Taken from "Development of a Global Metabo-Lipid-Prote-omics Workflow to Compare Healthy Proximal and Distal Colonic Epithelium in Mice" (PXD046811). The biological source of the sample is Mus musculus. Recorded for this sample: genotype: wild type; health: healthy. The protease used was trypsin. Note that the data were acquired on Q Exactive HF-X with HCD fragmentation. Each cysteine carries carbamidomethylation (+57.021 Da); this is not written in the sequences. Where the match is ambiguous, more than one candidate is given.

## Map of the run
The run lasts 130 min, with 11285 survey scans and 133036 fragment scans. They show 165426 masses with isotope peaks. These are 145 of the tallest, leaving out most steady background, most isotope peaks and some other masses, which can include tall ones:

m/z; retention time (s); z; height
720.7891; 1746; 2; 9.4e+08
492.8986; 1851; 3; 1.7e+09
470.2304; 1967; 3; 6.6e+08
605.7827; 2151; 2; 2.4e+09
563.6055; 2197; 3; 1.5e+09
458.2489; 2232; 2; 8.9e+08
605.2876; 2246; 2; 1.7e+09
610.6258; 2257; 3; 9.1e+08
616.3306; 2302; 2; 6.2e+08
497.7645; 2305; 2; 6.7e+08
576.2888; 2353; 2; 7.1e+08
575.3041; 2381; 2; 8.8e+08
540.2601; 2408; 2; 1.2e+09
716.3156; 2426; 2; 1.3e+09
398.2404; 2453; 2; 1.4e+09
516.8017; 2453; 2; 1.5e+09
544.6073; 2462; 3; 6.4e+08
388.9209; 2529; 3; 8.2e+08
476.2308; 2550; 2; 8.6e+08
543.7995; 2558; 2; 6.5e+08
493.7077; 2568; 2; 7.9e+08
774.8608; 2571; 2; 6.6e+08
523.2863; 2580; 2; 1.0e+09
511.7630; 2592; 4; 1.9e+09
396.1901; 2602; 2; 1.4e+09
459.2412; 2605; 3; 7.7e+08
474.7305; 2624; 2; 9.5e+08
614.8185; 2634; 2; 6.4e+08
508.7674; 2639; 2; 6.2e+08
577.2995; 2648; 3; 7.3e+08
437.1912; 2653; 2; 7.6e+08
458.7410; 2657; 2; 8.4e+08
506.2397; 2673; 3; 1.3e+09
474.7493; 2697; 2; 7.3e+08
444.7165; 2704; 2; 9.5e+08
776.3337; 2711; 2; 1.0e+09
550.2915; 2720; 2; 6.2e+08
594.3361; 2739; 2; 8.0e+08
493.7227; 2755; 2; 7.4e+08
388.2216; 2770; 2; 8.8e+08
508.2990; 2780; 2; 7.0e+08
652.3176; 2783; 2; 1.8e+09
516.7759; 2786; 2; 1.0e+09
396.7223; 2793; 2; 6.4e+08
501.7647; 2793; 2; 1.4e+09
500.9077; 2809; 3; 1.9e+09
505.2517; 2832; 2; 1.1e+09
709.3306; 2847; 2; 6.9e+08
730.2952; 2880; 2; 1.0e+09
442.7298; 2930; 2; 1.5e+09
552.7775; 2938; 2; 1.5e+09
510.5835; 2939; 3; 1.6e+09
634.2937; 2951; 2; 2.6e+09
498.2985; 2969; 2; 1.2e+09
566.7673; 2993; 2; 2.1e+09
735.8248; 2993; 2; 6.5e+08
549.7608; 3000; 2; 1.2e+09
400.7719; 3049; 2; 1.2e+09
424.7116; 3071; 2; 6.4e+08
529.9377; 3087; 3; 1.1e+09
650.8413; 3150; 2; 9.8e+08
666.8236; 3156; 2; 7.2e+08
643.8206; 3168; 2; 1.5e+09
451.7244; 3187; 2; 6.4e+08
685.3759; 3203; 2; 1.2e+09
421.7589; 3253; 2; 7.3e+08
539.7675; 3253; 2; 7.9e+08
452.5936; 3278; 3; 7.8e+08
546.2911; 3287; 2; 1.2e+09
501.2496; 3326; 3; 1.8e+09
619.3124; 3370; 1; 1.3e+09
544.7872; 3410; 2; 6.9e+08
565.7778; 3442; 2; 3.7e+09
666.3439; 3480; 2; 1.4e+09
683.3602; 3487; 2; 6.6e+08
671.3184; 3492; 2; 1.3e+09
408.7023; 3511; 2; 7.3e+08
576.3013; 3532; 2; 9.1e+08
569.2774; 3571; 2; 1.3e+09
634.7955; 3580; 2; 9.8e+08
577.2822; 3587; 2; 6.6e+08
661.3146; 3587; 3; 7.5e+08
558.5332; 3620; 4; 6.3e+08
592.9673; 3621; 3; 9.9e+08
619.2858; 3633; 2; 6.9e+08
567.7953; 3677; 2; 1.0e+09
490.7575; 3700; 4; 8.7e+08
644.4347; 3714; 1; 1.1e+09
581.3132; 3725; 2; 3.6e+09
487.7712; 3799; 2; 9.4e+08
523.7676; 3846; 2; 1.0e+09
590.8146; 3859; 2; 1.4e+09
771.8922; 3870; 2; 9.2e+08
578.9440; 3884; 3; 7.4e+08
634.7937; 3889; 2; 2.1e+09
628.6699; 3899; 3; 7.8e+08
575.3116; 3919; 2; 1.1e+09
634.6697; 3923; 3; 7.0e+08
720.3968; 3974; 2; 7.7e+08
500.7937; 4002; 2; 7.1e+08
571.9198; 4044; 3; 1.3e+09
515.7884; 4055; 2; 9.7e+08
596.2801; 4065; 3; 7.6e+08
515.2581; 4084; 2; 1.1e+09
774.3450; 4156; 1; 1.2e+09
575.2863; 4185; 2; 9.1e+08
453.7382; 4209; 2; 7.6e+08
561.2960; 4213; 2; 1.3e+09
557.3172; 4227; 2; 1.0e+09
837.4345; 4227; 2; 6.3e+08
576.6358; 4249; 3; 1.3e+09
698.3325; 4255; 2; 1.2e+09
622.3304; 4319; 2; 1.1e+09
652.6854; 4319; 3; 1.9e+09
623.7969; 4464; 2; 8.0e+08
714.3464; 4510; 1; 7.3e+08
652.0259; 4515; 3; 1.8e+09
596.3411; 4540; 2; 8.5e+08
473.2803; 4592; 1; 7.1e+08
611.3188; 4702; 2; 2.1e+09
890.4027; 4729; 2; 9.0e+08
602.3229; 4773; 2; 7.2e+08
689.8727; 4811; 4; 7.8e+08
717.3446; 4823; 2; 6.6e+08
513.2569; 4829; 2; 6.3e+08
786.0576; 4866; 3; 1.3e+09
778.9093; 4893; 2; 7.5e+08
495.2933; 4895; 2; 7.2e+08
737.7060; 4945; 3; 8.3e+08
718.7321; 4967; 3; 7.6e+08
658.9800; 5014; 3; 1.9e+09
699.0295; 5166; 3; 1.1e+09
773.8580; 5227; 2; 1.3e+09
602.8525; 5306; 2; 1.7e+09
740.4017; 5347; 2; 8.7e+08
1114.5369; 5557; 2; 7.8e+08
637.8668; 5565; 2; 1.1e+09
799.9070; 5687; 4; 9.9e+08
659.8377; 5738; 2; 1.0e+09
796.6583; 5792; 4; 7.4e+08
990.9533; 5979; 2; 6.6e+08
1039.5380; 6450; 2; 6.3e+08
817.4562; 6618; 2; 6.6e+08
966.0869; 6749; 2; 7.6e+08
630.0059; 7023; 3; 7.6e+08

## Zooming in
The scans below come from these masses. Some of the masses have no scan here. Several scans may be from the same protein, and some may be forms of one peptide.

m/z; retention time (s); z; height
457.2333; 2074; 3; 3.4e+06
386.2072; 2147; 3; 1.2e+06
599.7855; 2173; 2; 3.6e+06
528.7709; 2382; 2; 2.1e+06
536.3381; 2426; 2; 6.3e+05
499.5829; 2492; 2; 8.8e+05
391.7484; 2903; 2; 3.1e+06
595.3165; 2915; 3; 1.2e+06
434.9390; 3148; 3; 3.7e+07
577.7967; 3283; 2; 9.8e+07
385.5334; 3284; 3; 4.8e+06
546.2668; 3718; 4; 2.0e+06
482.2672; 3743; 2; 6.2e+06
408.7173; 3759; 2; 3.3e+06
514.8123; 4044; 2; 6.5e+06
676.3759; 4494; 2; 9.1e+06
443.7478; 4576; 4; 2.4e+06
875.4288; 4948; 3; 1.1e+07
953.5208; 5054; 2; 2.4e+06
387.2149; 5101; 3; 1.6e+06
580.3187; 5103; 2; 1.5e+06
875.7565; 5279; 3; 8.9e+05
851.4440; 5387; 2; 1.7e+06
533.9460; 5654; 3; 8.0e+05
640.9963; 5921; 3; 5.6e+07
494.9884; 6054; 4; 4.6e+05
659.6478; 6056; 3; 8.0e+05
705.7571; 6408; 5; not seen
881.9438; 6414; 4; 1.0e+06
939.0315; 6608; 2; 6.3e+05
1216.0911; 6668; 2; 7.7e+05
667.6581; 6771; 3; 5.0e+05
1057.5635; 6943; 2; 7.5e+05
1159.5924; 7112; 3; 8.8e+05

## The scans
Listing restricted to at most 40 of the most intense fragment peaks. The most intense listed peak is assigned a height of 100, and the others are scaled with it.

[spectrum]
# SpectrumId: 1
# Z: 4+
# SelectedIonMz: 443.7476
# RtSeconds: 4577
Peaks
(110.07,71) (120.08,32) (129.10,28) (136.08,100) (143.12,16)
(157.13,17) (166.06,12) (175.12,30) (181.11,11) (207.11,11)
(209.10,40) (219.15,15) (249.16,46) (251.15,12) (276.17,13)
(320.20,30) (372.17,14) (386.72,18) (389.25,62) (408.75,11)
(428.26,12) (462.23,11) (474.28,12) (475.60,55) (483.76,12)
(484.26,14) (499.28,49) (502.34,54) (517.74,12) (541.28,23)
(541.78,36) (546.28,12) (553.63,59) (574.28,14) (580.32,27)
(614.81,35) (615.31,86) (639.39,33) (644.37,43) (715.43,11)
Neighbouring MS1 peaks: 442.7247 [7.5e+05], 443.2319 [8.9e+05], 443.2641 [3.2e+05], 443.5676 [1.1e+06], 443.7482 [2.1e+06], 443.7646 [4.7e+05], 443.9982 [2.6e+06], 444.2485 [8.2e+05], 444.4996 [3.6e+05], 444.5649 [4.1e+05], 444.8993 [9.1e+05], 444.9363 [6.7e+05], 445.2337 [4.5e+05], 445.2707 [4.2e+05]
Peak identities: 136.08 [imm. Y] | 110.07 [imm. H] | 389.25 [y(3)] | 553.63 [y(13)^3] | 475.60 [y(11)^3] | 502.34 [y(4)] | 499.28 [y(12)^3] | 249.16 [a(2)] | 644.37 [y(10)^2] | 209.10 [int(AH)] | 639.39 [y(5)] | 120.08 [imm. F] | 175.12 [y(1)] | 320.20 [y(5)^2] | 580.32 [y(9)^2] | 372.17 [int(YAH)] | 276.17 [y(2)] | 251.15 [int(HI)] | 181.11 [int(AH-CO)]
Possible peptides:
1. LYAHKLEFMHILTR (99%)
Protein: Caspase-3 (Casp3, P70677)

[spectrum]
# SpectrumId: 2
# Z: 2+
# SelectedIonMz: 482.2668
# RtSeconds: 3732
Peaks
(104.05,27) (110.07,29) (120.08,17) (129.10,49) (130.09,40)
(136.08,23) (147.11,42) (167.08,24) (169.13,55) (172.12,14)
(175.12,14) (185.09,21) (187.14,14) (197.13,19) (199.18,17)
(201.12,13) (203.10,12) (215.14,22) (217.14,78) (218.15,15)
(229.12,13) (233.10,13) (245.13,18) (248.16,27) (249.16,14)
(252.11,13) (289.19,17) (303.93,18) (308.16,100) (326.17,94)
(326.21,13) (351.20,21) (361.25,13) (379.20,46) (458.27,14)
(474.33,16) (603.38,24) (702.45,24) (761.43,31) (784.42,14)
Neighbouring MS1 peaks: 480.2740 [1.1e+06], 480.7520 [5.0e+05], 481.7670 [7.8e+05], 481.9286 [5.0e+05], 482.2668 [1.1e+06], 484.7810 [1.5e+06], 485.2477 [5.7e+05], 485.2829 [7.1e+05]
Peak identities: 129.10 [y(1)-H2O] | 147.11 [y(1)] | 130.09 [y(1)-NH3] | 248.16 [y(2)] | 104.05 [imm. M] | 603.38 [y(5)] | 702.45 [y(6)] | 474.33 [y(4)] | 233.10 [a(2)] | 361.25 [y(3)]
Possible peptides:
1. EMVEIITK via the M+1 peak (90%)

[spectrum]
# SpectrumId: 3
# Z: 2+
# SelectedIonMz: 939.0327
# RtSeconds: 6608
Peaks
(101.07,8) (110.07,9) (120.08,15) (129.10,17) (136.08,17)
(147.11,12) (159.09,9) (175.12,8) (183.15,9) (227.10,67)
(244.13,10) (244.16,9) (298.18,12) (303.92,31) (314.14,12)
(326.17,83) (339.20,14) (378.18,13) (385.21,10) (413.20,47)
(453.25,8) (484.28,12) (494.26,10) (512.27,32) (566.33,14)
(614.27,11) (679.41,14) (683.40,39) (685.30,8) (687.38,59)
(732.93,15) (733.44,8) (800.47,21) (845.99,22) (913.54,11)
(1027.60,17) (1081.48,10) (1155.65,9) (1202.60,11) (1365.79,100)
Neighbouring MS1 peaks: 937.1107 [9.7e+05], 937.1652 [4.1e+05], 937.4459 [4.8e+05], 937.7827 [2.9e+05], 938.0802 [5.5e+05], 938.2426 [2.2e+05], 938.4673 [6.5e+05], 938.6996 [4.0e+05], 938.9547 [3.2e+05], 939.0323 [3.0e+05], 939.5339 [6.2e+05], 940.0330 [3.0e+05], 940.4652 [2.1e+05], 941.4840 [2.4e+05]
Peak identities: 1365.79 [y(12)] | 326.17 [int(PEV)] | 227.10 [int(PE)] | 687.38 [y(6)] | 413.20 [b(4)] | 683.40 [y(12)^2] | 512.27 [b(5)] | 845.99 [y(15)^2] | 800.47 [y(7)] | 1027.60 [y(9)] | 129.10 [y(1)-H2O] | 732.93 [y(13)^2] | 339.20 [int(PLQ)] | 566.33 [int(PLQNI)] | 679.41 [int(PLQNIL)] | 378.18 [y(3)] | 484.28 [a(5)] | 314.14 [int(SPE)] | 147.11 [y(1)] | 913.54 [y(8)] | 385.21 [a(4)] | 494.26 [b(5)-H2O] | 1155.65 [y(10)] | 101.07 [imm. Q] | 453.25 [int(PLQN)]
Possible peptides:
1. VSPEVPLQNILPVICAK (99%)
Protein: Protein cordon-bleu (Cobl, Q5NBX1)

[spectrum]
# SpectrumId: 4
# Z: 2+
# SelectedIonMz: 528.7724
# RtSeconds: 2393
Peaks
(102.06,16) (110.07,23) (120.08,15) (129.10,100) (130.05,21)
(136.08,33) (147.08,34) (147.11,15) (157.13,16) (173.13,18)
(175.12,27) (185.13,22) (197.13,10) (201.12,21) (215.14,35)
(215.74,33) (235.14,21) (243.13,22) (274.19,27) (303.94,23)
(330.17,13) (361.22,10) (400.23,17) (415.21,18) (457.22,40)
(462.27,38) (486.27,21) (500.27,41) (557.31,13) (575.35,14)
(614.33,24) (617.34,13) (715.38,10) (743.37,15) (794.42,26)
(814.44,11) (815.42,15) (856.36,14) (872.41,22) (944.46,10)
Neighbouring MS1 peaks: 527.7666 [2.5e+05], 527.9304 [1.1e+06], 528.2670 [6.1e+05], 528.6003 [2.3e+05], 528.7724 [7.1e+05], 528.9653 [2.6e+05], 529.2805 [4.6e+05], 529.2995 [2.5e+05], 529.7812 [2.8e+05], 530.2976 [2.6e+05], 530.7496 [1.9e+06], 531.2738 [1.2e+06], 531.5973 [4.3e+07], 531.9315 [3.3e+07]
Peak identities: 274.19 [y(2)] | 175.12 [y(1)] | 614.33 [y(6)] | 872.41 [y(8)] | 185.13 [b(2)] | 102.06 [imm. E] | 157.13 [a(2)] | 743.37 [y(7)] | 557.31 [y(5)]
Possible peptides:
1. LAEEGPADVR (99%)
Protein: Protocadherin 7 (Pcdh7, A0A0A6YY83)

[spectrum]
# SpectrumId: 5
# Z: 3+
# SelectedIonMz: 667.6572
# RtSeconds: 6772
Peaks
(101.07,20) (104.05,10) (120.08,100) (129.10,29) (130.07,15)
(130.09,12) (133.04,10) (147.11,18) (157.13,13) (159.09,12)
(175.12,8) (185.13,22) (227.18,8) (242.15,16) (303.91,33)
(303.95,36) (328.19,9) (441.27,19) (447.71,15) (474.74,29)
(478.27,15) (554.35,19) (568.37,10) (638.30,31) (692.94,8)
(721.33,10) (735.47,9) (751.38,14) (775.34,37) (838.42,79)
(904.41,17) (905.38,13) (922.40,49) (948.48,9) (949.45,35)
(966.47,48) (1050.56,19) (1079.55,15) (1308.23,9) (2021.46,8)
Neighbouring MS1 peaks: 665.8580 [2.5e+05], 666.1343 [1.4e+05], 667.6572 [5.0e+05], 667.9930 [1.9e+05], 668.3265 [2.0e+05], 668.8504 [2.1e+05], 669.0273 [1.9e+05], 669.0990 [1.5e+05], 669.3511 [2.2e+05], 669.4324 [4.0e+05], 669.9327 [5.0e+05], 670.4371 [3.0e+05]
Peak identities: 120.08 [imm. F] | 838.42 [y(7)] | 922.40 [b(8)] | 966.47 [y(8)] | 775.34 [b(7)] | 949.45 [y(8)-NH3] | 638.30 [y(5)] | 129.10 [y(1)-H2O] | 474.74 [y(8)-H2O^2] | 101.07 [imm. Q] | 147.11 [y(1)] | 904.41 [b(8)-H2O] | 242.15 [int(IQ)] | 1079.55 [y(9)] | 478.27 [y(4)] | 751.38 [y(6)] | 905.38 [b(8)-NH3] | 159.09 [imm. W] | 130.09 [y(1)-NH3] | 133.04 [imm. C(cam)] | 104.05 [imm. M] | 948.48 [y(8)-H2O]
Possible peptides:
1. NSKDGSWFIQSLCSMLK (99%)
Protein: Caspase-3 (Casp3, P70677)

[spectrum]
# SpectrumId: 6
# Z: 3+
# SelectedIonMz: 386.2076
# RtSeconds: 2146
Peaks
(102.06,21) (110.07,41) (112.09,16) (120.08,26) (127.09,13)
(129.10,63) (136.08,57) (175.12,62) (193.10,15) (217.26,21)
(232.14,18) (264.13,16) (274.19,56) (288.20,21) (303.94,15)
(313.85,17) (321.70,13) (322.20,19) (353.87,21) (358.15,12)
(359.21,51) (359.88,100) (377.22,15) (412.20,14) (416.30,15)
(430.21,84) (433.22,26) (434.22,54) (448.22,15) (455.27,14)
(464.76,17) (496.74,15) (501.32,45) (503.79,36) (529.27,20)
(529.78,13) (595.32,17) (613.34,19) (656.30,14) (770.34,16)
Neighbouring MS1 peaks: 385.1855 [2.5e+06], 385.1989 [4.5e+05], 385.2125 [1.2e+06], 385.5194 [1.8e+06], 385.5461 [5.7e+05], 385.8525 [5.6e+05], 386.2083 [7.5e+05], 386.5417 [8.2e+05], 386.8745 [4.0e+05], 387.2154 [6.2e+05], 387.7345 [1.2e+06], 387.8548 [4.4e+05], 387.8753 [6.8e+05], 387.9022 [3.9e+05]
Peak identities: 430.21 [b(4)] | 175.12 [y(1)] | 274.19 [y(2)] | 501.32 [y(4)] | 102.06 [imm. E] | 112.09 [imm. R-NH3] | 770.34 [b(7)] | 264.13 [b(5)^2] | 412.20 [b(4)-H2O] | 656.30 [b(6)]
Possible peptides:
1. SREGPENIVR (99%)
Protein: Tether containing UBX domain for GLUT4 (Aspscr1, Q8VBT9)

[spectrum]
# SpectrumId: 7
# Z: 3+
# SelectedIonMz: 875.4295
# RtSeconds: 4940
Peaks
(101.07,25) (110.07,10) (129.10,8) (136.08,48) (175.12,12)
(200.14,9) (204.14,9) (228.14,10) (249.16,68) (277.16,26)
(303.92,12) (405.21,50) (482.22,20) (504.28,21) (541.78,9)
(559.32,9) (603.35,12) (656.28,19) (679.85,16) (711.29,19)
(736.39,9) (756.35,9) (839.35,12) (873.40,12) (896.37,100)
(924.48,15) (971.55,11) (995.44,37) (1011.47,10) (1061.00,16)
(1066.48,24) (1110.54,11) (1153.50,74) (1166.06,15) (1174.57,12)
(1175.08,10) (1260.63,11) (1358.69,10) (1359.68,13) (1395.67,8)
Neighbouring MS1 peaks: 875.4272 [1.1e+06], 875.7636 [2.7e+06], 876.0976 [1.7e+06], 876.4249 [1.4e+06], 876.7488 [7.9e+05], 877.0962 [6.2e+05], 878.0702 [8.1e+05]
Peak identities: 896.37 [y(7)] | 1153.50 [y(10)] | 249.16 [a(2)] | 405.21 [b(3)] | 136.08 [imm. Y] | 995.44 [y(8)] | 277.16 [b(2)] | 101.07 [imm. Q] | 1066.48 [y(9)] | 504.28 [b(4)] | 482.22 [y(3)] | 711.29 [y(5)] | 679.85 [b(11)^2] | 1061.00 [y(18)^2] | 1166.06 [y(20)-NH3^2] | 1359.68 [b(11) isotope] | 873.40 [y(15)^2] | 175.12 [y(1)] | 603.35 [b(5)] | 1174.57 [y(20)^2] | 839.35 [y(6)] | 1110.54 [y(19)^2] | 1358.69 [b(11)] | 110.07 [imm. H] | 228.14 [int(QV)] | 1011.47 [y(17)^2] | 200.14 [int(QV-CO)] | 736.39 [b(12)^2]
Possible peptides:
1. YIQVVYLHNNNISAVGQNDFCR (99%)
Protein: Decorin (Dcn, P28654)

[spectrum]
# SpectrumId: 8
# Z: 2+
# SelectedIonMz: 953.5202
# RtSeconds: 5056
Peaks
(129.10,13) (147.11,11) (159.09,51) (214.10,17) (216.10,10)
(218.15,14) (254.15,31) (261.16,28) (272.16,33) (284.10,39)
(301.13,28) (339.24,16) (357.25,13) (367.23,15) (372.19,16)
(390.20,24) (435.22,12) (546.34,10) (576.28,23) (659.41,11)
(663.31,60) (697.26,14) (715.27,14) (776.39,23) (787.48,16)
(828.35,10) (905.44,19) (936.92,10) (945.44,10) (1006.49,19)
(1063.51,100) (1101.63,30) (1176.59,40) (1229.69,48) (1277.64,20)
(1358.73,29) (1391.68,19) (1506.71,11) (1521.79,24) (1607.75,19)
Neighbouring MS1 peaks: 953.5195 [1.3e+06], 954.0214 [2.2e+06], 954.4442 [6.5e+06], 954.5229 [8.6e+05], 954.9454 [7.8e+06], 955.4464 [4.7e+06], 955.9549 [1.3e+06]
Peak identities: 1229.69 [y(12)] | 272.16 [b(3)] | 254.15 [b(3)-H2O] | 1101.63 [y(10)] | 1358.73 [y(13)] | 1521.79 [y(14)] | 1006.49 [b(10)] | 367.23 [b(4)-H2O] | 218.15 [y(2)] | 129.10 [y(1)-H2O] | 435.22 [int(GTIY)] | 659.41 [y(6)] | 147.11 [y(1)] | 216.10 [int(GAS)]
Possible peptides:
1. IGTIYEGASNIQLNTIAK (99%)
Protein: Short/branched chain specific acyl-CoA dehydrogenase, mitochondrial (Acadsb, Q9DBL1)
Another precursor seems to contribute: WNTDNTLGTEISWENK (2+), giving 261.16 [y(2)] | 301.13 [b(2)] | 390.20 [y(3)] | 576.28 [y(4)] | 663.31 [y(5)] | 776.39 [y(6)] | 905.44 [y(7)] | 1063.51 [y(9)] | 1176.59 [y(10)] | 1277.64 [y(11)] | 1391.68 [y(12)] | 1506.71 [y(13)] | 1607.75 [y(14)]

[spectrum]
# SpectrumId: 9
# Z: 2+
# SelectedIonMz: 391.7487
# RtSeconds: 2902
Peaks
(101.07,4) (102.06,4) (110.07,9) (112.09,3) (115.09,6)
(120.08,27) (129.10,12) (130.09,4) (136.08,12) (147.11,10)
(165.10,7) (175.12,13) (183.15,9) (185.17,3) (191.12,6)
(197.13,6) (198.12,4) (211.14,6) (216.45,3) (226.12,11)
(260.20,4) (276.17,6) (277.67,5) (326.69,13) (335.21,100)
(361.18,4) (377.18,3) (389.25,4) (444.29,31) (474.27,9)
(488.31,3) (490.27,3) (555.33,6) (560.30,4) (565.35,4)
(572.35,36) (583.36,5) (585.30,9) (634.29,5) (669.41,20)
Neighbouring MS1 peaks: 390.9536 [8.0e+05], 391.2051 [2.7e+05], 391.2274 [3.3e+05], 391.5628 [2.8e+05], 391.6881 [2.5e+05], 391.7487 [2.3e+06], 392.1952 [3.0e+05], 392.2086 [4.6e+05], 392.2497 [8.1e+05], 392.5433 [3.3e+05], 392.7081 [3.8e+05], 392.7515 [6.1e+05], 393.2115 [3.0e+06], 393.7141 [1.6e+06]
Peak identities: 335.21 [y(6)^2] | 572.35 [y(5)] | 444.29 [y(4)] | 669.41 [y(6)] | 175.12 [y(1)] | 326.69 [y(6)-NH3^2] | 226.12 [int(PQ)] | 183.15 [a(2)] | 555.33 [y(5)-NH3] | 211.14 [b(2)] | 101.07 [imm. Q] | 198.12 [int(PQ-CO)] | 112.09 [imm. R-NH3]
Possible peptides:
1. LPQGLVR (95%)
Protein: 26S proteasome regulatory subunit 6A (Psmc3, Q3TKG4) (or a close relative)

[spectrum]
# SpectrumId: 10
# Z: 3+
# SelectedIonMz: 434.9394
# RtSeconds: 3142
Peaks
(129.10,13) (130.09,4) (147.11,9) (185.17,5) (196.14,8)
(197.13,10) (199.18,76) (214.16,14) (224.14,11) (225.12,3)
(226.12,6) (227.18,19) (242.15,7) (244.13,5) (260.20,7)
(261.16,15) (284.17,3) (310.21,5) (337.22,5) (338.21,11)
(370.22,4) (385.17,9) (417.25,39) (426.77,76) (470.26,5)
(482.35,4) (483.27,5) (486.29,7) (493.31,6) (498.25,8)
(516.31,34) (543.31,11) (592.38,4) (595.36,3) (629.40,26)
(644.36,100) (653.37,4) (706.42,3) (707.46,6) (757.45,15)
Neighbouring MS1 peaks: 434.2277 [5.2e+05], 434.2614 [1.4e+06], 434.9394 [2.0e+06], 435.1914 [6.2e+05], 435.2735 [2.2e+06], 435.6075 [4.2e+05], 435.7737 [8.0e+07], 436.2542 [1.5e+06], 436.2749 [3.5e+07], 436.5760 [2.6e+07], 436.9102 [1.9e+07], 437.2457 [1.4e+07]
Peak identities: 199.18 [a(2)] | 227.18 [b(2)] | 129.10 [y(1)-H2O] | 147.11 [y(1)] | 242.15 [int(AGL)] | 707.46 [b(7)] | 226.12 [int(PAG)] | 483.27 [y(4)] | 130.09 [y(1)-NH3] | 482.35 [b(4)] | 653.37 [y(6)] | 595.36 [y(11)^2] | 284.17 [y(2)]
Possible peptides:
1. LLRVPAGLAQHK (99%)
Protein: Decorin (Dcn, P28654)

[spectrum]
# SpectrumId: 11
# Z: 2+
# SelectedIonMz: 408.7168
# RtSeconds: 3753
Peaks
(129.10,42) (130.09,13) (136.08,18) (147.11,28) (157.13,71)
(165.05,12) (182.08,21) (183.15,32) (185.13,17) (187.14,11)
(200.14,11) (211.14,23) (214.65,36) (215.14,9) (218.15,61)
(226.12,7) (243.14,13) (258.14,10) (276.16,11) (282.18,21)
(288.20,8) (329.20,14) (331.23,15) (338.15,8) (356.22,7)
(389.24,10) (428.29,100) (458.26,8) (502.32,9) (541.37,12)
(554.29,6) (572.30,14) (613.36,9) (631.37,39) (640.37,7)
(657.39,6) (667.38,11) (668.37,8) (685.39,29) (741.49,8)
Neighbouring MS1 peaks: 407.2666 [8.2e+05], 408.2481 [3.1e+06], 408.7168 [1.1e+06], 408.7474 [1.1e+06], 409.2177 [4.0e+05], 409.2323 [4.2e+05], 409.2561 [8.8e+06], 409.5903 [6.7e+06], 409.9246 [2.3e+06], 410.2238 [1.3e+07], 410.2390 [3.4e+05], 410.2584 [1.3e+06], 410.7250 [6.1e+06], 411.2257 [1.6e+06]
Peak identities: no assignments
Possible peptides: no confident match
Several fragments fit a peptide of similar m/z: INKESLLPIAK (3+), giving 147.11 [y(1)] | 218.15 [y(2)] | 331.23 [y(3)] | 428.29 [y(4)] | 541.37 [y(5)] | 572.30 [b(5)] | 685.39 [b(6)] | 741.49 [y(7)]

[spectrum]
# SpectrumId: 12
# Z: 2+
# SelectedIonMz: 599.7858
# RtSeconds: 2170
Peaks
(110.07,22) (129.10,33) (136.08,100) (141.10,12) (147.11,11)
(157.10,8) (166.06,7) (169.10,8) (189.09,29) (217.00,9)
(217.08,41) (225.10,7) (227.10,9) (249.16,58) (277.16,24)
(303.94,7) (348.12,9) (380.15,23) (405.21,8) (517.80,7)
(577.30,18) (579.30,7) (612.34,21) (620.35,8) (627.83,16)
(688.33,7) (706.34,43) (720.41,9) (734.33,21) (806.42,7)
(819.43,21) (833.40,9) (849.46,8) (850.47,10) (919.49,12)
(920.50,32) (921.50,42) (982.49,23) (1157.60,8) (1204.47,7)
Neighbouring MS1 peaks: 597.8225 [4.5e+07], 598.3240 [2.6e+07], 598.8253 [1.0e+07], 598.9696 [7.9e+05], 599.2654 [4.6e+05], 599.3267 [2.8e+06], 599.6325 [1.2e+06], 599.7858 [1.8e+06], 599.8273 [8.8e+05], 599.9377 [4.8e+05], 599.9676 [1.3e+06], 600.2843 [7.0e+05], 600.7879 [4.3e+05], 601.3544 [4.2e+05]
Peak identities: 136.08 [imm. Y] | 249.16 [int(YI-CO)] | 706.34 [y(7)] | 217.08 [b(2)] | 129.10 [y(1)-H2O] | 189.09 [a(2)] | 277.16 [int(YI)] | 380.15 [b(3)] | 982.49 [y(9)] | 819.43 [y(8)] | 577.30 [y(6)] | 147.11 [y(1)] | 405.21 [y(4)] | 688.33 [y(7)-H2O]
Possible peptides:
1. SEYIETASGNK (99%)
Protein: Dynactin subunit 5 (Dctn5, Q9QZB9)

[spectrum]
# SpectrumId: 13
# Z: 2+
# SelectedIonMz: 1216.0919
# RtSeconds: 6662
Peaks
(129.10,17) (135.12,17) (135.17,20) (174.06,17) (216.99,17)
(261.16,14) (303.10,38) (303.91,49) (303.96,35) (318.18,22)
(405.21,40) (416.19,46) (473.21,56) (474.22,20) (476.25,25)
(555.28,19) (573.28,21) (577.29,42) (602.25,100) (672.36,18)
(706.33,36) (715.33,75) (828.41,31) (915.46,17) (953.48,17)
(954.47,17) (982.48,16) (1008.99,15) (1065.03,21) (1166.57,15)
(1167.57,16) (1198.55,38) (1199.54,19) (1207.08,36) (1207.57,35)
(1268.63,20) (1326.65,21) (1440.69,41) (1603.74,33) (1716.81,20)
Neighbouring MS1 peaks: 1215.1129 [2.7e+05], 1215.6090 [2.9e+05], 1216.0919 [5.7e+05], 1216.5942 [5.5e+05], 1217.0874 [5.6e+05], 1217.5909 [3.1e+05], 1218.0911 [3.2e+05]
Against scan 12, the neutral mass is about 1232.61 Da heavier. The peaks in common include scan 12's y(4), y(6), y(7) and y(9).
Peak identities: 602.25 [b(5)] | 715.33 [b(6)] | 473.21 [b(4)] | 416.19 [b(3)] | 577.29 [y(6)] | 1440.69 [y(13)] | 405.21 [y(4)] | 303.10 [b(2)] | 1198.55 [y(11)] | 706.33 [y(7)] | 1207.08 [p-H2O^2] | 1207.57 [p-NH3^2] | 1603.74 [y(14)] | 828.41 [b(7)] | 476.25 [y(5)] | 318.18 [y(3)] | 1065.03 [y(19)^2] | 1326.65 [y(12)] | 1716.81 [y(15)] | 174.06 [b(1)] | 915.46 [y(16)^2] | 129.10 [y(1)-H2O] | 982.48 [y(9)] | 261.16 [y(2)]
Possible peptides:
1. [Acetyl]-MELGELLYNKSEYIETASGNK (99%)
Protein: Dynactin subunit 5 (Dctn5, Q9QZB9)
Another precursor seems to contribute: DSTVAVVVYDITNVNSFQQTTK (2+), giving 474.22 [b(5)] | 573.28 [b(6)] | 672.36 [b(7)] | 1166.57 [y(10)]

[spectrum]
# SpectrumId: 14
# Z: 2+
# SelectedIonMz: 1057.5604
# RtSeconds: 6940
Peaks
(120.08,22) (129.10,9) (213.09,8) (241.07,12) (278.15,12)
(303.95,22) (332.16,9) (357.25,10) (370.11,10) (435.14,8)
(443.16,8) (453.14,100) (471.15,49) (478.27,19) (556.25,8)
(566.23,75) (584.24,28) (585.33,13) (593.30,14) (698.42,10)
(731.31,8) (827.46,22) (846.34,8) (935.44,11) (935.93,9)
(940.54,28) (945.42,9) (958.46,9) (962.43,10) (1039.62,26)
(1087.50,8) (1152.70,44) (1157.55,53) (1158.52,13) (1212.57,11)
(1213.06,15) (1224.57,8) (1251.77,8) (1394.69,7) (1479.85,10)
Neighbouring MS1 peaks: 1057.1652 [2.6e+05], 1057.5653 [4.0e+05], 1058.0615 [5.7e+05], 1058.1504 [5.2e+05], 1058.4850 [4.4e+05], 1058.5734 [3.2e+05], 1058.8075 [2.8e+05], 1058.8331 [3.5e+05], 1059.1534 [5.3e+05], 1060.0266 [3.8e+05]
Peak identities: 1157.55 [b(11)-NH3] | 1152.70 [y(11)] | 940.54 [y(9)] | 1039.62 [y(10)] | 827.46 [y(8)] | 120.08 [imm. F] | 585.33 [y(6)] | 357.25 [y(3)] | 698.42 [y(7)] | 1479.85 [y(14)] | 962.43 [b(9)] | 129.10 [y(1)-H2O] | 846.34 [b(8)-NH3] | 1251.77 [y(12)]
Possible peptides:
1. SDFN[Deamidated]GLNNVLVIELGGNPLK (80%)
Protein: Decorin (Dcn, P28654), if the peptide is right

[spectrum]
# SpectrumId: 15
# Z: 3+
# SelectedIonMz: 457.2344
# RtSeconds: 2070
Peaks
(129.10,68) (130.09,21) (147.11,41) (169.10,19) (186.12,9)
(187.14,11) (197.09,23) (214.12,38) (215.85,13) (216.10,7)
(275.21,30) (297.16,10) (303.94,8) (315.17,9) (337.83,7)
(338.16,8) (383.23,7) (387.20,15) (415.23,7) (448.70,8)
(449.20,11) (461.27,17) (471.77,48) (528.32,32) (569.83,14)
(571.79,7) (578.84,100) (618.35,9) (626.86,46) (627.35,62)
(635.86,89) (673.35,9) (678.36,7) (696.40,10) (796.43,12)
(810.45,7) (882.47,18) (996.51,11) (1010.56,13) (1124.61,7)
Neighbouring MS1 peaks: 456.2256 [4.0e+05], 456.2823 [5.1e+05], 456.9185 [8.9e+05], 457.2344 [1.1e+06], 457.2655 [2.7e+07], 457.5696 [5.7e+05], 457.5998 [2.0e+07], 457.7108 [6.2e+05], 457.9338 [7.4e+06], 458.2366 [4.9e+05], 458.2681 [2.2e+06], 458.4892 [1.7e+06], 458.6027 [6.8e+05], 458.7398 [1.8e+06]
Peak identities: no assignments
Possible peptides: unidentified

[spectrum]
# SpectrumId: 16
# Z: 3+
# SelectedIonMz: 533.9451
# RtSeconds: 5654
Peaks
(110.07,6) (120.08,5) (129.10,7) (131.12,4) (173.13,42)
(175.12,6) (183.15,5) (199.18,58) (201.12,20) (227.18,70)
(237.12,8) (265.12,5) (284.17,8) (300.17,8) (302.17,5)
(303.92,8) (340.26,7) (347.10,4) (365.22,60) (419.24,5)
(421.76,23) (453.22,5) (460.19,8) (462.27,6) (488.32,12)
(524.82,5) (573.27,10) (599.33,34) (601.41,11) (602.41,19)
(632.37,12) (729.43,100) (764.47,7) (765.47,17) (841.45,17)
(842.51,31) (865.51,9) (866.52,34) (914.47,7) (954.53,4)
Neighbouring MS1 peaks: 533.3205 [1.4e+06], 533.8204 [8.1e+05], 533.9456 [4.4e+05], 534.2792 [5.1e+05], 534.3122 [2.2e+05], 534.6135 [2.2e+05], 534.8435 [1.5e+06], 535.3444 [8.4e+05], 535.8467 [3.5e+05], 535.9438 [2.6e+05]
Peak identities: 599.33 [y(5)] | 573.27 [b(5)] | 300.17 [y(5)^2] | 460.19 [b(4)] | 284.17 [y(2)] | 914.47 [y(8)] | 129.10 [y(1)-H2O] | 110.07 [imm. H] | 120.08 [imm. F]
Possible peptides:
1. LCDALIDSIPFAHK (90%)
Protein: Terminal uridylyltransferase 7 (Tut7, Q5BLK4)
Another precursor seems to contribute: LILPGLISSR (2+), giving 175.12 [y(1)] | 227.18 [b(2)] | 340.26 [b(3)] | 462.27 [y(4)] | 632.37 [y(6)] | 729.43 [y(7)] | 842.51 [y(8)]

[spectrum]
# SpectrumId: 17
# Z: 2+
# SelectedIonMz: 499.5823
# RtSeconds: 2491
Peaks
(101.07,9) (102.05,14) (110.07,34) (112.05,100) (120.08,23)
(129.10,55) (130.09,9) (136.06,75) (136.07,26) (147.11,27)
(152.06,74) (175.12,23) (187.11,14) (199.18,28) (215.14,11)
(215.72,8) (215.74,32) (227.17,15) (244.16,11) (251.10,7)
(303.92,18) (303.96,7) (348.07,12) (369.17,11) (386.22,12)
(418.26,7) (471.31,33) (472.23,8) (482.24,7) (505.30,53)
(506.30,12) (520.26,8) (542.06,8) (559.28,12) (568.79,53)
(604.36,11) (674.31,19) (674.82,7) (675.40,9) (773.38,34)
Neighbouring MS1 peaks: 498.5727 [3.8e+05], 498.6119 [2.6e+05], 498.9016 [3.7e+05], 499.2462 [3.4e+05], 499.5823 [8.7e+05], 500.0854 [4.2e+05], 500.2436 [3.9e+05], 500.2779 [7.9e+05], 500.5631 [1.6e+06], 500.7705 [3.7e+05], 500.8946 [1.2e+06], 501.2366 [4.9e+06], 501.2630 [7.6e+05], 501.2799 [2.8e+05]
Peak identities: no assignments
Possible peptides: no reliable match

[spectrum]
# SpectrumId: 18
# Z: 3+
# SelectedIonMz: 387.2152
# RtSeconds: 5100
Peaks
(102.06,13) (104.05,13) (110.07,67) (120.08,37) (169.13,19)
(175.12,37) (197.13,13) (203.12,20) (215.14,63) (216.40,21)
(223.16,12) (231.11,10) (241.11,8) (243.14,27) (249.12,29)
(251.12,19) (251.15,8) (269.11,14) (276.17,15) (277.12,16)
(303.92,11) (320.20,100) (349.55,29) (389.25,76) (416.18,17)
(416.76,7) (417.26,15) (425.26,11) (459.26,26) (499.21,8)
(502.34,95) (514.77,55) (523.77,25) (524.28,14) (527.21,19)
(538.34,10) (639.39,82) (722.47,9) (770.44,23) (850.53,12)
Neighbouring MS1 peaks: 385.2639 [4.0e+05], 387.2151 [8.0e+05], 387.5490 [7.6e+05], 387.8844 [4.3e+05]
Relative to scan 1, the neutral mass is about 612.34 Da lighter. Recurring here: that scan's y(1), y(2), y(3), y(4), y(5) and y(5)^2.
Peak identities: 320.20 [y(5)^2] | 502.34 [y(4)] | 639.39 [y(5)] | 389.25 [y(3)] | 110.07 [imm. H] | 215.14 [a(2)] | 514.77 [y(8)-H2O^2] | 120.08 [imm. F] | 175.12 [y(1)] | 249.12 [int(EF-CO)] | 243.14 [b(2)] | 459.26 [y(7)^2] | 770.44 [y(6)] | 416.18 [int(FMH)] | 277.12 [int(EF)] | 276.17 [y(2)] | 269.11 [int(MH)] | 104.05 [imm. M] | 102.06 [imm. E] | 223.16 [int(HI-CO)] | 251.15 [int(HI)] | 241.11 [int(MH-CO)]
Possible peptides:
1. LEFMHILTR (99%)
Protein: Caspase-3 (Casp3, P70677)
Another precursor seems to contribute: IPVQALLHLR (3+), giving 425.26 [y(3)] | 538.34 [y(4)] | 722.47 [y(6)] | 850.53 [y(7)]

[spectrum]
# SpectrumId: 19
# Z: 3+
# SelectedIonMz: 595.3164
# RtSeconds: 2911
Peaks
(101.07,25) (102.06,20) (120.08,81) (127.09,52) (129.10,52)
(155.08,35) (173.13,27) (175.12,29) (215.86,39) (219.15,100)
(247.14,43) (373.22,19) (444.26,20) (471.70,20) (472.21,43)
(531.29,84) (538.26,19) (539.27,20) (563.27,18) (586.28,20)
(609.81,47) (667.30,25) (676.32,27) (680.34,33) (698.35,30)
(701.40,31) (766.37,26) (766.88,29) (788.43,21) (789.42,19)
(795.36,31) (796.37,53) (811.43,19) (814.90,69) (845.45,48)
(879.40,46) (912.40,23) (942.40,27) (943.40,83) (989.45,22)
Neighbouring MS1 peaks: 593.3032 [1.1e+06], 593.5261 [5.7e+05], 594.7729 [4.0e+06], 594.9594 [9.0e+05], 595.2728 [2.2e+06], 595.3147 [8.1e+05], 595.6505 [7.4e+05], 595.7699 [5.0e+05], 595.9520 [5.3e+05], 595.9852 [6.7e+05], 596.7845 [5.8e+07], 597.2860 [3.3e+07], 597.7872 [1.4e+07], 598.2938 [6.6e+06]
Peak identities: 531.29 [y(5)] | 845.45 [y(9)] | 680.34 [b(7)-H2O] | 701.40 [y(7)] | 698.35 [b(7)] | 175.12 [y(1)] | 101.07 [imm. Q] | 788.43 [y(8)] | 444.26 [y(4)] | 811.43 [b(8)] | 373.22 [y(3)]
Possible peptides:
1. LHGSTTTLQGSGISAPTR (99%)
Protein: Echinoderm microtubule-associated protein-like 3 (Eml3, Q8VC03)
Another precursor seems to contribute: FVM[Oxidation]QEEFSR (2+), giving 247.14 [b(2)] | 538.26 [y(4)] | 667.30 [y(5)] | 795.36 [y(6)] | 942.40 [y(7)]

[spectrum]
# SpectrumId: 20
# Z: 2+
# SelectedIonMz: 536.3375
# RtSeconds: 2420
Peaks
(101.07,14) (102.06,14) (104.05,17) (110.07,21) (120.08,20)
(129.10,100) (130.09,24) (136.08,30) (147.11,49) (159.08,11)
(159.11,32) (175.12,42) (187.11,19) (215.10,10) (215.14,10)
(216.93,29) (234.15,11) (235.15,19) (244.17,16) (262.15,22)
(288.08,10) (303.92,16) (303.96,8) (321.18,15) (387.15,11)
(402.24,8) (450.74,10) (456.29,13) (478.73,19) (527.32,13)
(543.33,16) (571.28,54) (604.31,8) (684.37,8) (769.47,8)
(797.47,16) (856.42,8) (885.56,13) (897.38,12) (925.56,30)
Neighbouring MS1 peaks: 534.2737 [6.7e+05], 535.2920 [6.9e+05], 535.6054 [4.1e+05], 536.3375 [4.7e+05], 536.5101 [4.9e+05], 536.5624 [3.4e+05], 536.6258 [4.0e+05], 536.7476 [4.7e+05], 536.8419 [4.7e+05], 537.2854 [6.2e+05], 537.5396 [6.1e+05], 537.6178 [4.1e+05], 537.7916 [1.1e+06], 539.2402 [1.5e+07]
Peak identities: 129.10 [y(1)-H2O] | 147.11 [y(1)] | 159.11 [a(2)] | 925.56 [b(8)] | 130.09 [y(1)-NH3] | 120.08 [imm. F] | 187.11 [b(2)] | 797.47 [b(7)] | 456.29 [b(4)] | 769.47 [a(7)]
Possible peptides:
1. SVIRPPFKK (99%)
Protein: Dynactin subunit 5 (Dctn5, Q9QZB9)

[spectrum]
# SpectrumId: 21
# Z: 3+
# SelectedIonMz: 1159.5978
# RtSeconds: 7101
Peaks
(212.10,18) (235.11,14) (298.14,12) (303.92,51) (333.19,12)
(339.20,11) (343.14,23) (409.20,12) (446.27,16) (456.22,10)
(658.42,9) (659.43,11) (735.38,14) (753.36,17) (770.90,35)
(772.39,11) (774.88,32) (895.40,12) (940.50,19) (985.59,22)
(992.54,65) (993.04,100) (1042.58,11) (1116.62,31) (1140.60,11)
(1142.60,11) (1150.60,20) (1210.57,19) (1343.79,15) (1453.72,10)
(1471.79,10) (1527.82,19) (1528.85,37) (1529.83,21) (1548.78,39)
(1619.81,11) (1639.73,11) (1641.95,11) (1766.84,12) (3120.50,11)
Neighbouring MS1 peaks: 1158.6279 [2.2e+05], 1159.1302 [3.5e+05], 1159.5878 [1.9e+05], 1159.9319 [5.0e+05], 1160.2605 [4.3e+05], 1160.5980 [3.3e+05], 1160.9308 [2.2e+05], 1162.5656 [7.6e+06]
Peak identities: 1548.78 [y(13)] | 770.90 [b(15)^2] | 774.88 [y(13)^2] | 1210.57 [y(10)] | 940.50 [b(9)] | 735.38 [b(14)^2] | 895.40 [y(7)] | 298.14 [int(PEA)] | 409.20 [y(3)] | 1766.84 [y(15)] | 1619.81 [y(14)] | 339.20 [int(PLQ)]
Possible peptides:
1. KSSQPEALVSLTNNAVAFAPLQTLTDEEIMMK (90%)
Protein: Short/branched chain specific acyl-CoA dehydrogenase, mitochondrial (Acadsb, Q9DBL1)

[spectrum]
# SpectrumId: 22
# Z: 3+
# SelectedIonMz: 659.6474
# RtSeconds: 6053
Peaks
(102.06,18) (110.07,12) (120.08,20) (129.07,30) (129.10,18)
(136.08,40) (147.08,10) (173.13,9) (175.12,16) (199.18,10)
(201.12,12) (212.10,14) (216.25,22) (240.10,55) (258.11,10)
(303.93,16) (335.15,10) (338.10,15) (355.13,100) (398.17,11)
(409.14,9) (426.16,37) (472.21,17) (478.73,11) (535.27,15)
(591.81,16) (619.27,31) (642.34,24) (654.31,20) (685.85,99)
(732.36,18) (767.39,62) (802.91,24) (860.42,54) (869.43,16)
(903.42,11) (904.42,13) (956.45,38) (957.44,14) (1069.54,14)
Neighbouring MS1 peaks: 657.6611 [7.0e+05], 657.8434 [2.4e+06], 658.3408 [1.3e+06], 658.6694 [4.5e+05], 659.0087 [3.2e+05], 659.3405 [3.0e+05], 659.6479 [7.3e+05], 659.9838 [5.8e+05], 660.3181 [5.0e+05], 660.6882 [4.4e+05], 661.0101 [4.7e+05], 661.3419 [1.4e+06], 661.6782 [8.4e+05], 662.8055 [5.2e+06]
Peak identities: 355.13 [b(3)-H2O] | 685.85 [y(11)^2] | 767.39 [y(12)^2] | 240.10 [b(2)-H2O] | 860.42 [y(14)^2] | 136.08 [imm. Y] | 956.45 [y(7)] | 426.16 [b(4)-H2O] | 619.27 [y(4)] | 642.34 [y(10)^2] | 802.91 [y(13)^2] | 120.08 [imm. F] | 102.06 [a(1)] | 732.36 [y(5)] | 472.21 [y(3)] | 175.12 [y(1)] | 869.43 [y(6)] | 591.81 [y(9)^2] | 535.27 [y(8)^2] | 1069.54 [y(8)] | 110.07 [imm. H] | 201.12 [int(LS)] | 478.73 [y(7)^2] | 258.11 [b(2)] | 335.15 [y(2)] | 173.13 [int(LS-CO)]
Possible peptides:
1. EQDAYSTLLSHIFHCR (99%)
Protein: GDH/6PGL endoplasmic bifunctional protein (H6pd, Q8CFX1)

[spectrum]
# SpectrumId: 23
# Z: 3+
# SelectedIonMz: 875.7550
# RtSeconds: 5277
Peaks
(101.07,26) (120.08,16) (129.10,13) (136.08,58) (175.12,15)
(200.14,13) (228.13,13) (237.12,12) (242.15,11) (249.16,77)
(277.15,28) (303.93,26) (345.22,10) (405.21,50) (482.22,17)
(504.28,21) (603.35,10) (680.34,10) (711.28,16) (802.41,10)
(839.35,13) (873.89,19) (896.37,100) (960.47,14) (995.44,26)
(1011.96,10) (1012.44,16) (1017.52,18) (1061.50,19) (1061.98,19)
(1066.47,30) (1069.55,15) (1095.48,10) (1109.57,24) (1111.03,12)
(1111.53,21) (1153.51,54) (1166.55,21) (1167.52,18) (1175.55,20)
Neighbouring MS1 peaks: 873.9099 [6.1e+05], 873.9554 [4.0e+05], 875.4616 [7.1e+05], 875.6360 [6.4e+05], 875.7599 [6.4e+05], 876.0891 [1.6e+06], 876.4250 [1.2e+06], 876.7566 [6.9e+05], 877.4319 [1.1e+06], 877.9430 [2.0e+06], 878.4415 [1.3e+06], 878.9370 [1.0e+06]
Peak identities: 896.37 [y(7)] | 249.16 [a(2)] | 136.08 [imm. Y] | 1153.51 [y(10)] | 405.21 [b(3)] | 1066.47 [y(9)] | 277.15 [b(2)] | 101.07 [imm. Q] | 995.44 [y(8)] | 1111.53 [y(19)^2 isotope] | 504.28 [b(4)] | 1166.55 [y(20)-NH3^2] | 873.89 [y(15)^2] | 1061.50 [y(18)^2] | 482.22 [y(3)] | 711.28 [y(5)] | 120.08 [imm. F] | 175.12 [y(1)] | 839.35 [y(6)] | 228.13 [int(QV)] | 200.14 [int(QV-CO)] | 1111.03 [y(19)^2] | 242.15 [int(IQ)] | 1011.96 [y(17)^2] | 603.35 [b(5)] | 680.34 [b(11)^2]
Possible peptides:
1. YIQVVYLHN[Deamidated]NNISAVGQNDFCR (40%)
2. YIQVVYLHNN[Deamidated]NISAVGQNDFCR (30%)
3. YIQVVYLHNNN[Deamidated]ISAVGQNDFCR (30%)
Protein: Decorin (Dcn, P28654)

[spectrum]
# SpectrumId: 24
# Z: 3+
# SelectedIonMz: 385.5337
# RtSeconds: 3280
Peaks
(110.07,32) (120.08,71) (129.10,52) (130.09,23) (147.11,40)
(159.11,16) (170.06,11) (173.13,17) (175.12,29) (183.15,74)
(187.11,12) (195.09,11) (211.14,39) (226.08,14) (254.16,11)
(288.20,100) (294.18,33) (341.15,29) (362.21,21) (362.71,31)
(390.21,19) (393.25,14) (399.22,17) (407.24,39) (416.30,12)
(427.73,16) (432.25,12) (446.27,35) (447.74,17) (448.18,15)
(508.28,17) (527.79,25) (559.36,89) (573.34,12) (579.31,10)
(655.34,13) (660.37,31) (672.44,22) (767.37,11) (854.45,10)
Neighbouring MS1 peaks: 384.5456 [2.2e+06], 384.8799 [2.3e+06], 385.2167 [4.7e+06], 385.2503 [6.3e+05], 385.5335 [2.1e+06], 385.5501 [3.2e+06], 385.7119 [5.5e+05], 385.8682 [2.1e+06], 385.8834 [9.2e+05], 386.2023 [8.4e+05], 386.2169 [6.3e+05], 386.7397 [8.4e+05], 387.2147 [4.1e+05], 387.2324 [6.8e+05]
Peak identities: 120.08 [imm. F] | 129.10 [y(1)-H2O] | 147.11 [y(1)] | 294.18 [y(2)] | 130.09 [y(1)-NH3] | 508.28 [y(4)] | 447.74 [y(7)-NH3^2] | 393.25 [y(3)] | 226.08 [b(2)-H2O] | 655.34 [y(5)]
Possible peptides:
1. ENQKFDVFK (90%)
Protein: Cystatin-B (Cstb, Q62426)

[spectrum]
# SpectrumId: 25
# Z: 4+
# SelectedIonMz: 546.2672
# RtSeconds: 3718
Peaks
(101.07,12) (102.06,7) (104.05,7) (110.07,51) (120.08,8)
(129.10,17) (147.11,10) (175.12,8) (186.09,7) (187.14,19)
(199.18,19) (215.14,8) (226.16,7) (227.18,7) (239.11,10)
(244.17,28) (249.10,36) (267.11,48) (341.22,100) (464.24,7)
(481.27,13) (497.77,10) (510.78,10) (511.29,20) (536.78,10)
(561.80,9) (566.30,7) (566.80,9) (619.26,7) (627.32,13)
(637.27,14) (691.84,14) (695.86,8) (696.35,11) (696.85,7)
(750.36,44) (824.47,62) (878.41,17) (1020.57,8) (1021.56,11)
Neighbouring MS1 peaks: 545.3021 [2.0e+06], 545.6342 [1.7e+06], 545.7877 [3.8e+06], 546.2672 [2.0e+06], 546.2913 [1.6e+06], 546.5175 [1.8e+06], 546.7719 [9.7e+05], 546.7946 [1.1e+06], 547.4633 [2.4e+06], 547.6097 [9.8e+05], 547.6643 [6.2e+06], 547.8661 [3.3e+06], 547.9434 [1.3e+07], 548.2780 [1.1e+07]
Peak identities: 110.07 [imm. H] | 878.41 [y(14)^2] | 691.84 [y(11)^2] | 627.32 [y(10)^2] | 101.07 [imm. Q] | 497.77 [y(8)^2] | 561.80 [y(9)^2] | 175.12 [y(1)] | 104.05 [imm. M] | 102.06 [imm. E] | 186.09 [b(2)]
Possible peptides:
1. ANLQCNVEMQAINMHRPR (90%)
Protein: Ear6 protein (Ear6, Q923L7)

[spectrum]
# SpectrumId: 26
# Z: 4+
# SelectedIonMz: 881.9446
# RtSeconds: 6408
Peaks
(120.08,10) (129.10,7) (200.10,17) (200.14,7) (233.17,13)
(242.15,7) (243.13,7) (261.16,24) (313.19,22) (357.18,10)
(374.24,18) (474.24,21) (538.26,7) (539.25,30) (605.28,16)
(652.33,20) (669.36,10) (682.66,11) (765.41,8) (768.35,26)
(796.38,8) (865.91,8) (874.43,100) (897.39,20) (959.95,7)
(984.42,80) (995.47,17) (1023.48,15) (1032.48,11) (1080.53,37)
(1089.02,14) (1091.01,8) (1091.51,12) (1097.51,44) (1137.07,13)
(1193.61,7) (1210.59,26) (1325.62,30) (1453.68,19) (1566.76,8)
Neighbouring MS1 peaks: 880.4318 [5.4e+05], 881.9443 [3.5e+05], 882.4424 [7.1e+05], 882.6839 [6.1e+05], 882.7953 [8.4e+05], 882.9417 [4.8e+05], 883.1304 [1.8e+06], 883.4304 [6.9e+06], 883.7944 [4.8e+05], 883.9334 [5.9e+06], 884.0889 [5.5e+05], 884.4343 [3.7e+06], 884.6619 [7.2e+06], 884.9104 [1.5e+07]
Peak identities: 1091.51 [y(19)^2 isotope] | 120.08 [imm. F] | 1566.76 [b(28)-H2O^2] | 1091.01 [y(19)^2]
Possible peptides:
1. KIKVDEFVTGNLSFDQINQAFDLMHSGDSIR (60%)
Protein: Alcohol dehydrogenase class-3 (Adh5, P28474), if the peptide is right

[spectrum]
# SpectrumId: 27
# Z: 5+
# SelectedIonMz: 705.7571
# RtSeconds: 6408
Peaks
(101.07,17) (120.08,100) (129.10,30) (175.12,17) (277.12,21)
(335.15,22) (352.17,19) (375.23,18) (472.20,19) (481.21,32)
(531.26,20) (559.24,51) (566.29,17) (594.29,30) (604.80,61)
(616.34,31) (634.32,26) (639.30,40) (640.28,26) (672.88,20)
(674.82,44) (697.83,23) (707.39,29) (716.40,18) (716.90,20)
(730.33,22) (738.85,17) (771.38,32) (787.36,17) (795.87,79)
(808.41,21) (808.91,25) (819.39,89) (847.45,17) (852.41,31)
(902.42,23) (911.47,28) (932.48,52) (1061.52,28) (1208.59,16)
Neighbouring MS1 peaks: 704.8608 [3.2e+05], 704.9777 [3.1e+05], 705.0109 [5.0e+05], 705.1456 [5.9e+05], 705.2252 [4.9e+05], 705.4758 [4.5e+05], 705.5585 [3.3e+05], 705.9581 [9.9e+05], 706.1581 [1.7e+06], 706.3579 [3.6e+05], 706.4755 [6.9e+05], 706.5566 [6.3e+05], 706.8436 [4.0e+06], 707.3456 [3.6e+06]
Peak identities: 120.08 [imm. F] | 795.87 [y(14)^2] | 674.82 [y(12)^2] | 639.30 [y(11)^2] | 771.38 [y(7)] | 852.41 [y(15)^2] | 616.34 [b(11)^2] | 707.39 [b(13)-H2O^2] | 911.47 [b(16)^2] | 634.32 [y(6)] | 902.42 [y(8)] | 730.33 [y(13)-NH3^2] | 277.12 [int(EF)] | 672.88 [b(12)^2] | 716.90 [b(13)^2 isotope] | 375.23 [y(3)] | 716.40 [b(13)^2] | 175.12 [y(1)] | 101.07 [imm. Q] | 787.36 [y(14)-NH3^2] | 738.85 [y(13)^2] | 847.45 [b(15)^2]
Possible peptides:
1. KIKVDEFVTGNLSFDQINQAFDLMHSGDSIR (90%)
Protein: Alcohol dehydrogenase class-3 (Adh5, P28474)

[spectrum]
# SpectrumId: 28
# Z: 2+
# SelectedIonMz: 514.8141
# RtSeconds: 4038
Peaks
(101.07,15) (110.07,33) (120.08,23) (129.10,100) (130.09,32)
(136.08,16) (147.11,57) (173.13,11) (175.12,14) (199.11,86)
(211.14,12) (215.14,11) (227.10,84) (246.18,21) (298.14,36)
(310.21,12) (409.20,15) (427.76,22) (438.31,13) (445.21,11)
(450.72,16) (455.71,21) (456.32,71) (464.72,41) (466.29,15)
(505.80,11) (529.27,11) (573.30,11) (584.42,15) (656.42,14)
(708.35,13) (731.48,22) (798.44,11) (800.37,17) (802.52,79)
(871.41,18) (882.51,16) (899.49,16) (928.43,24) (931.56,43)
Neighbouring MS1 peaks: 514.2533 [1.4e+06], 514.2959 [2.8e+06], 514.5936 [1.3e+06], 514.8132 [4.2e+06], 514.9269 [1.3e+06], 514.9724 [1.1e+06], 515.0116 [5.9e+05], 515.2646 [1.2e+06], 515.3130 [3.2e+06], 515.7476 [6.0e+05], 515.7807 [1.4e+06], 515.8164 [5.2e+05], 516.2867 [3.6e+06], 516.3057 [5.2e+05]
Peak identities: 129.10 [y(1)-H2O] | 199.11 [a(2)] | 227.10 [b(2)] | 802.52 [y(7)] | 456.32 [y(4)] | 147.11 [y(1)] | 931.56 [y(8)] | 298.14 [b(3)] | 130.09 [y(1)-NH3] | 120.08 [imm. F] | 731.48 [y(6)] | 246.18 [y(2)] | 882.51 [b(8)] | 466.29 [y(8)^2] | 584.42 [y(5)] | 438.31 [y(4)-H2O] | 211.14 [int(PL)] | 310.21 [int(PLV)] | 573.30 [b(5)] | 445.21 [b(4)] | 505.80 [p-H2O^2]
Possible peptides:
1. PEAFKPLVK (99%)
Protein: Decorin (Dcn, P28654)

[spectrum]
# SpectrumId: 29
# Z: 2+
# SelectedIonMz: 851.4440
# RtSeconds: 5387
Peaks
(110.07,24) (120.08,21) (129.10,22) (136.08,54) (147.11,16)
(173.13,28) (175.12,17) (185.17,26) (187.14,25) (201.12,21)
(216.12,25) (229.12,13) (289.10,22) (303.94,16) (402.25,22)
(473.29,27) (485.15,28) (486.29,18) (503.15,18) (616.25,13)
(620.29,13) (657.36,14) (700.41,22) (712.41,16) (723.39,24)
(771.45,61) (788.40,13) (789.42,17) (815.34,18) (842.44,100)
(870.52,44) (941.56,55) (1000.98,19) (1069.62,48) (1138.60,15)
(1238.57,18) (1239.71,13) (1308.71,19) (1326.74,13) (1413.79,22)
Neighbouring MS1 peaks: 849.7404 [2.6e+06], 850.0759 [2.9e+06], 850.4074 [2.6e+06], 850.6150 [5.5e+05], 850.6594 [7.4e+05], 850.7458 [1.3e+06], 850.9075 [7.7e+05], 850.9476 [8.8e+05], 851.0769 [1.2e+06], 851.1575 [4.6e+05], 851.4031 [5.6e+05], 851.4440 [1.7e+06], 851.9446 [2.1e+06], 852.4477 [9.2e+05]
Peak identities: 842.44 [p-H2O^2] | 771.45 [y(8)] | 941.56 [y(10)] | 1069.62 [y(11)] | 870.52 [y(9)] | 473.29 [y(5)] | 289.10 [b(2)] | 402.25 [y(4)] | 700.41 [y(7)] | 1413.79 [y(15)] | 815.34 [b(8)-NH3] | 503.15 [b(5)-NH3] | 175.12 [y(1)] | 1326.74 [y(14)] | 616.25 [b(6)-NH3] | 1239.71 [y(13)]
Possible peptides:
1. QCSSGLQAVANIAGGIR (99%)
Protein: 3-ketoacyl-CoA thiolase A, peroxisomal (Acaa1a, Q921H8) (or a close relative)

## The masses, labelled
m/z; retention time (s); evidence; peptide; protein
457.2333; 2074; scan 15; not assigned; -
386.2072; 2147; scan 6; SREGPENIVR; Aspscr1
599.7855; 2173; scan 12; SEYIETASGNK; Dctn5
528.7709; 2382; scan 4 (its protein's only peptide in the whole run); LAEEGPADVR; Pcdh7 (rests on one peptide)
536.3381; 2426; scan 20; SVIRPPFKK; Dctn5
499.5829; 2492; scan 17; not assigned; -
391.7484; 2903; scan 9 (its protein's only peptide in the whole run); LPQGLVR; Psmc3 (or a close relative) (rests on one peptide)
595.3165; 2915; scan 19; LHGSTTTLQGSGISAPTR; Eml3
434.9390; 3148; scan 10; LLRVPAGLAQHK; Dcn
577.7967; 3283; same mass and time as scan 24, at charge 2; ENQKFDVFK; Cstb
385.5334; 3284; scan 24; ENQKFDVFK; Cstb
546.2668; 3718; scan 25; ANLQCNVEMQAINMHRPR; Ear6
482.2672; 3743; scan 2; EMVEIITK via the M+1 peak; -
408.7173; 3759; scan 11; not assigned; -
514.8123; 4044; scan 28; PEAFKPLVK; Dcn
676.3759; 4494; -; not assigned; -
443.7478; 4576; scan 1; LYAHKLEFMHILTR; Casp3
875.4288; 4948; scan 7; YIQVVYLHNNNISAVGQNDFCR; Dcn
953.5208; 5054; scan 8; IGTIYEGASNIQLNTIAK; Acadsb
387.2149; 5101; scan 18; LEFMHILTR; Casp3
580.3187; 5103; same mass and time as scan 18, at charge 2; LEFMHILTR; Casp3
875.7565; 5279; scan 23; YIQVVYLHN[Deamidated]NNISAVGQNDFCR (site uncertain); Dcn
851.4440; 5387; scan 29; QCSSGLQAVANIAGGIR; Acaa1a (or a close relative)
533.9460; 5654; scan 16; LCDALIDSIPFAHK; Tut7
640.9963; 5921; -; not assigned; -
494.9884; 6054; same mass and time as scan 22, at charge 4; EQDAYSTLLSHIFHCR; H6pd
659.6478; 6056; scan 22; EQDAYSTLLSHIFHCR; H6pd
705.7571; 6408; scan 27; KIKVDEFVTGNLSFDQINQAFDLMHSGDSIR; Adh5
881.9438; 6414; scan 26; KIKVDEFVTGNLSFDQINQAFDLMHSGDSIR (uncertain); Adh5, if the peptide is right
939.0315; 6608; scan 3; VSPEVPLQNILPVICAK; Cobl
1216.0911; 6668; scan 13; [Acetyl]-MELGELLYNKSEYIETASGNK; Dctn5
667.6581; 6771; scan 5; NSKDGSWFIQSLCSMLK; Casp3
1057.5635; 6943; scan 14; SDFN[Deamidated]GLNNVLVIELGGNPLK (uncertain); Dcn, if the peptide is right
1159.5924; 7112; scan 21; KSSQPEALVSLTNNAVAFAPLQTLTDEEIMMK; Acadsb

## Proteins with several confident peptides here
- Scans 1, 5 and 18: 3 peptides of Caspase-3 (Casp3, P70677). These scans cover residues 208-238 of its 277 residues.
- Scans 7, 10, 23 and 28: 3 peptides of Decorin (Dcn, P28654). These scans cover residues 117-125 and 276-309 of its 354 residues. Scan 14 may belong here too.
- Scans 8 and 21: 2 peptides of Short/branched chain specific acyl-CoA dehydrogenase, mitochondrial (Acadsb, Q9DBL1). These scans cover residues 34-65 and 409-426 of its 432 residues.
- Scans 12, 13 and 20: 3 peptides of Dynactin subunit 5 (Dctn5, Q9QZB9). These scans cover residues 1-21 and 67-75 of its 182 residues.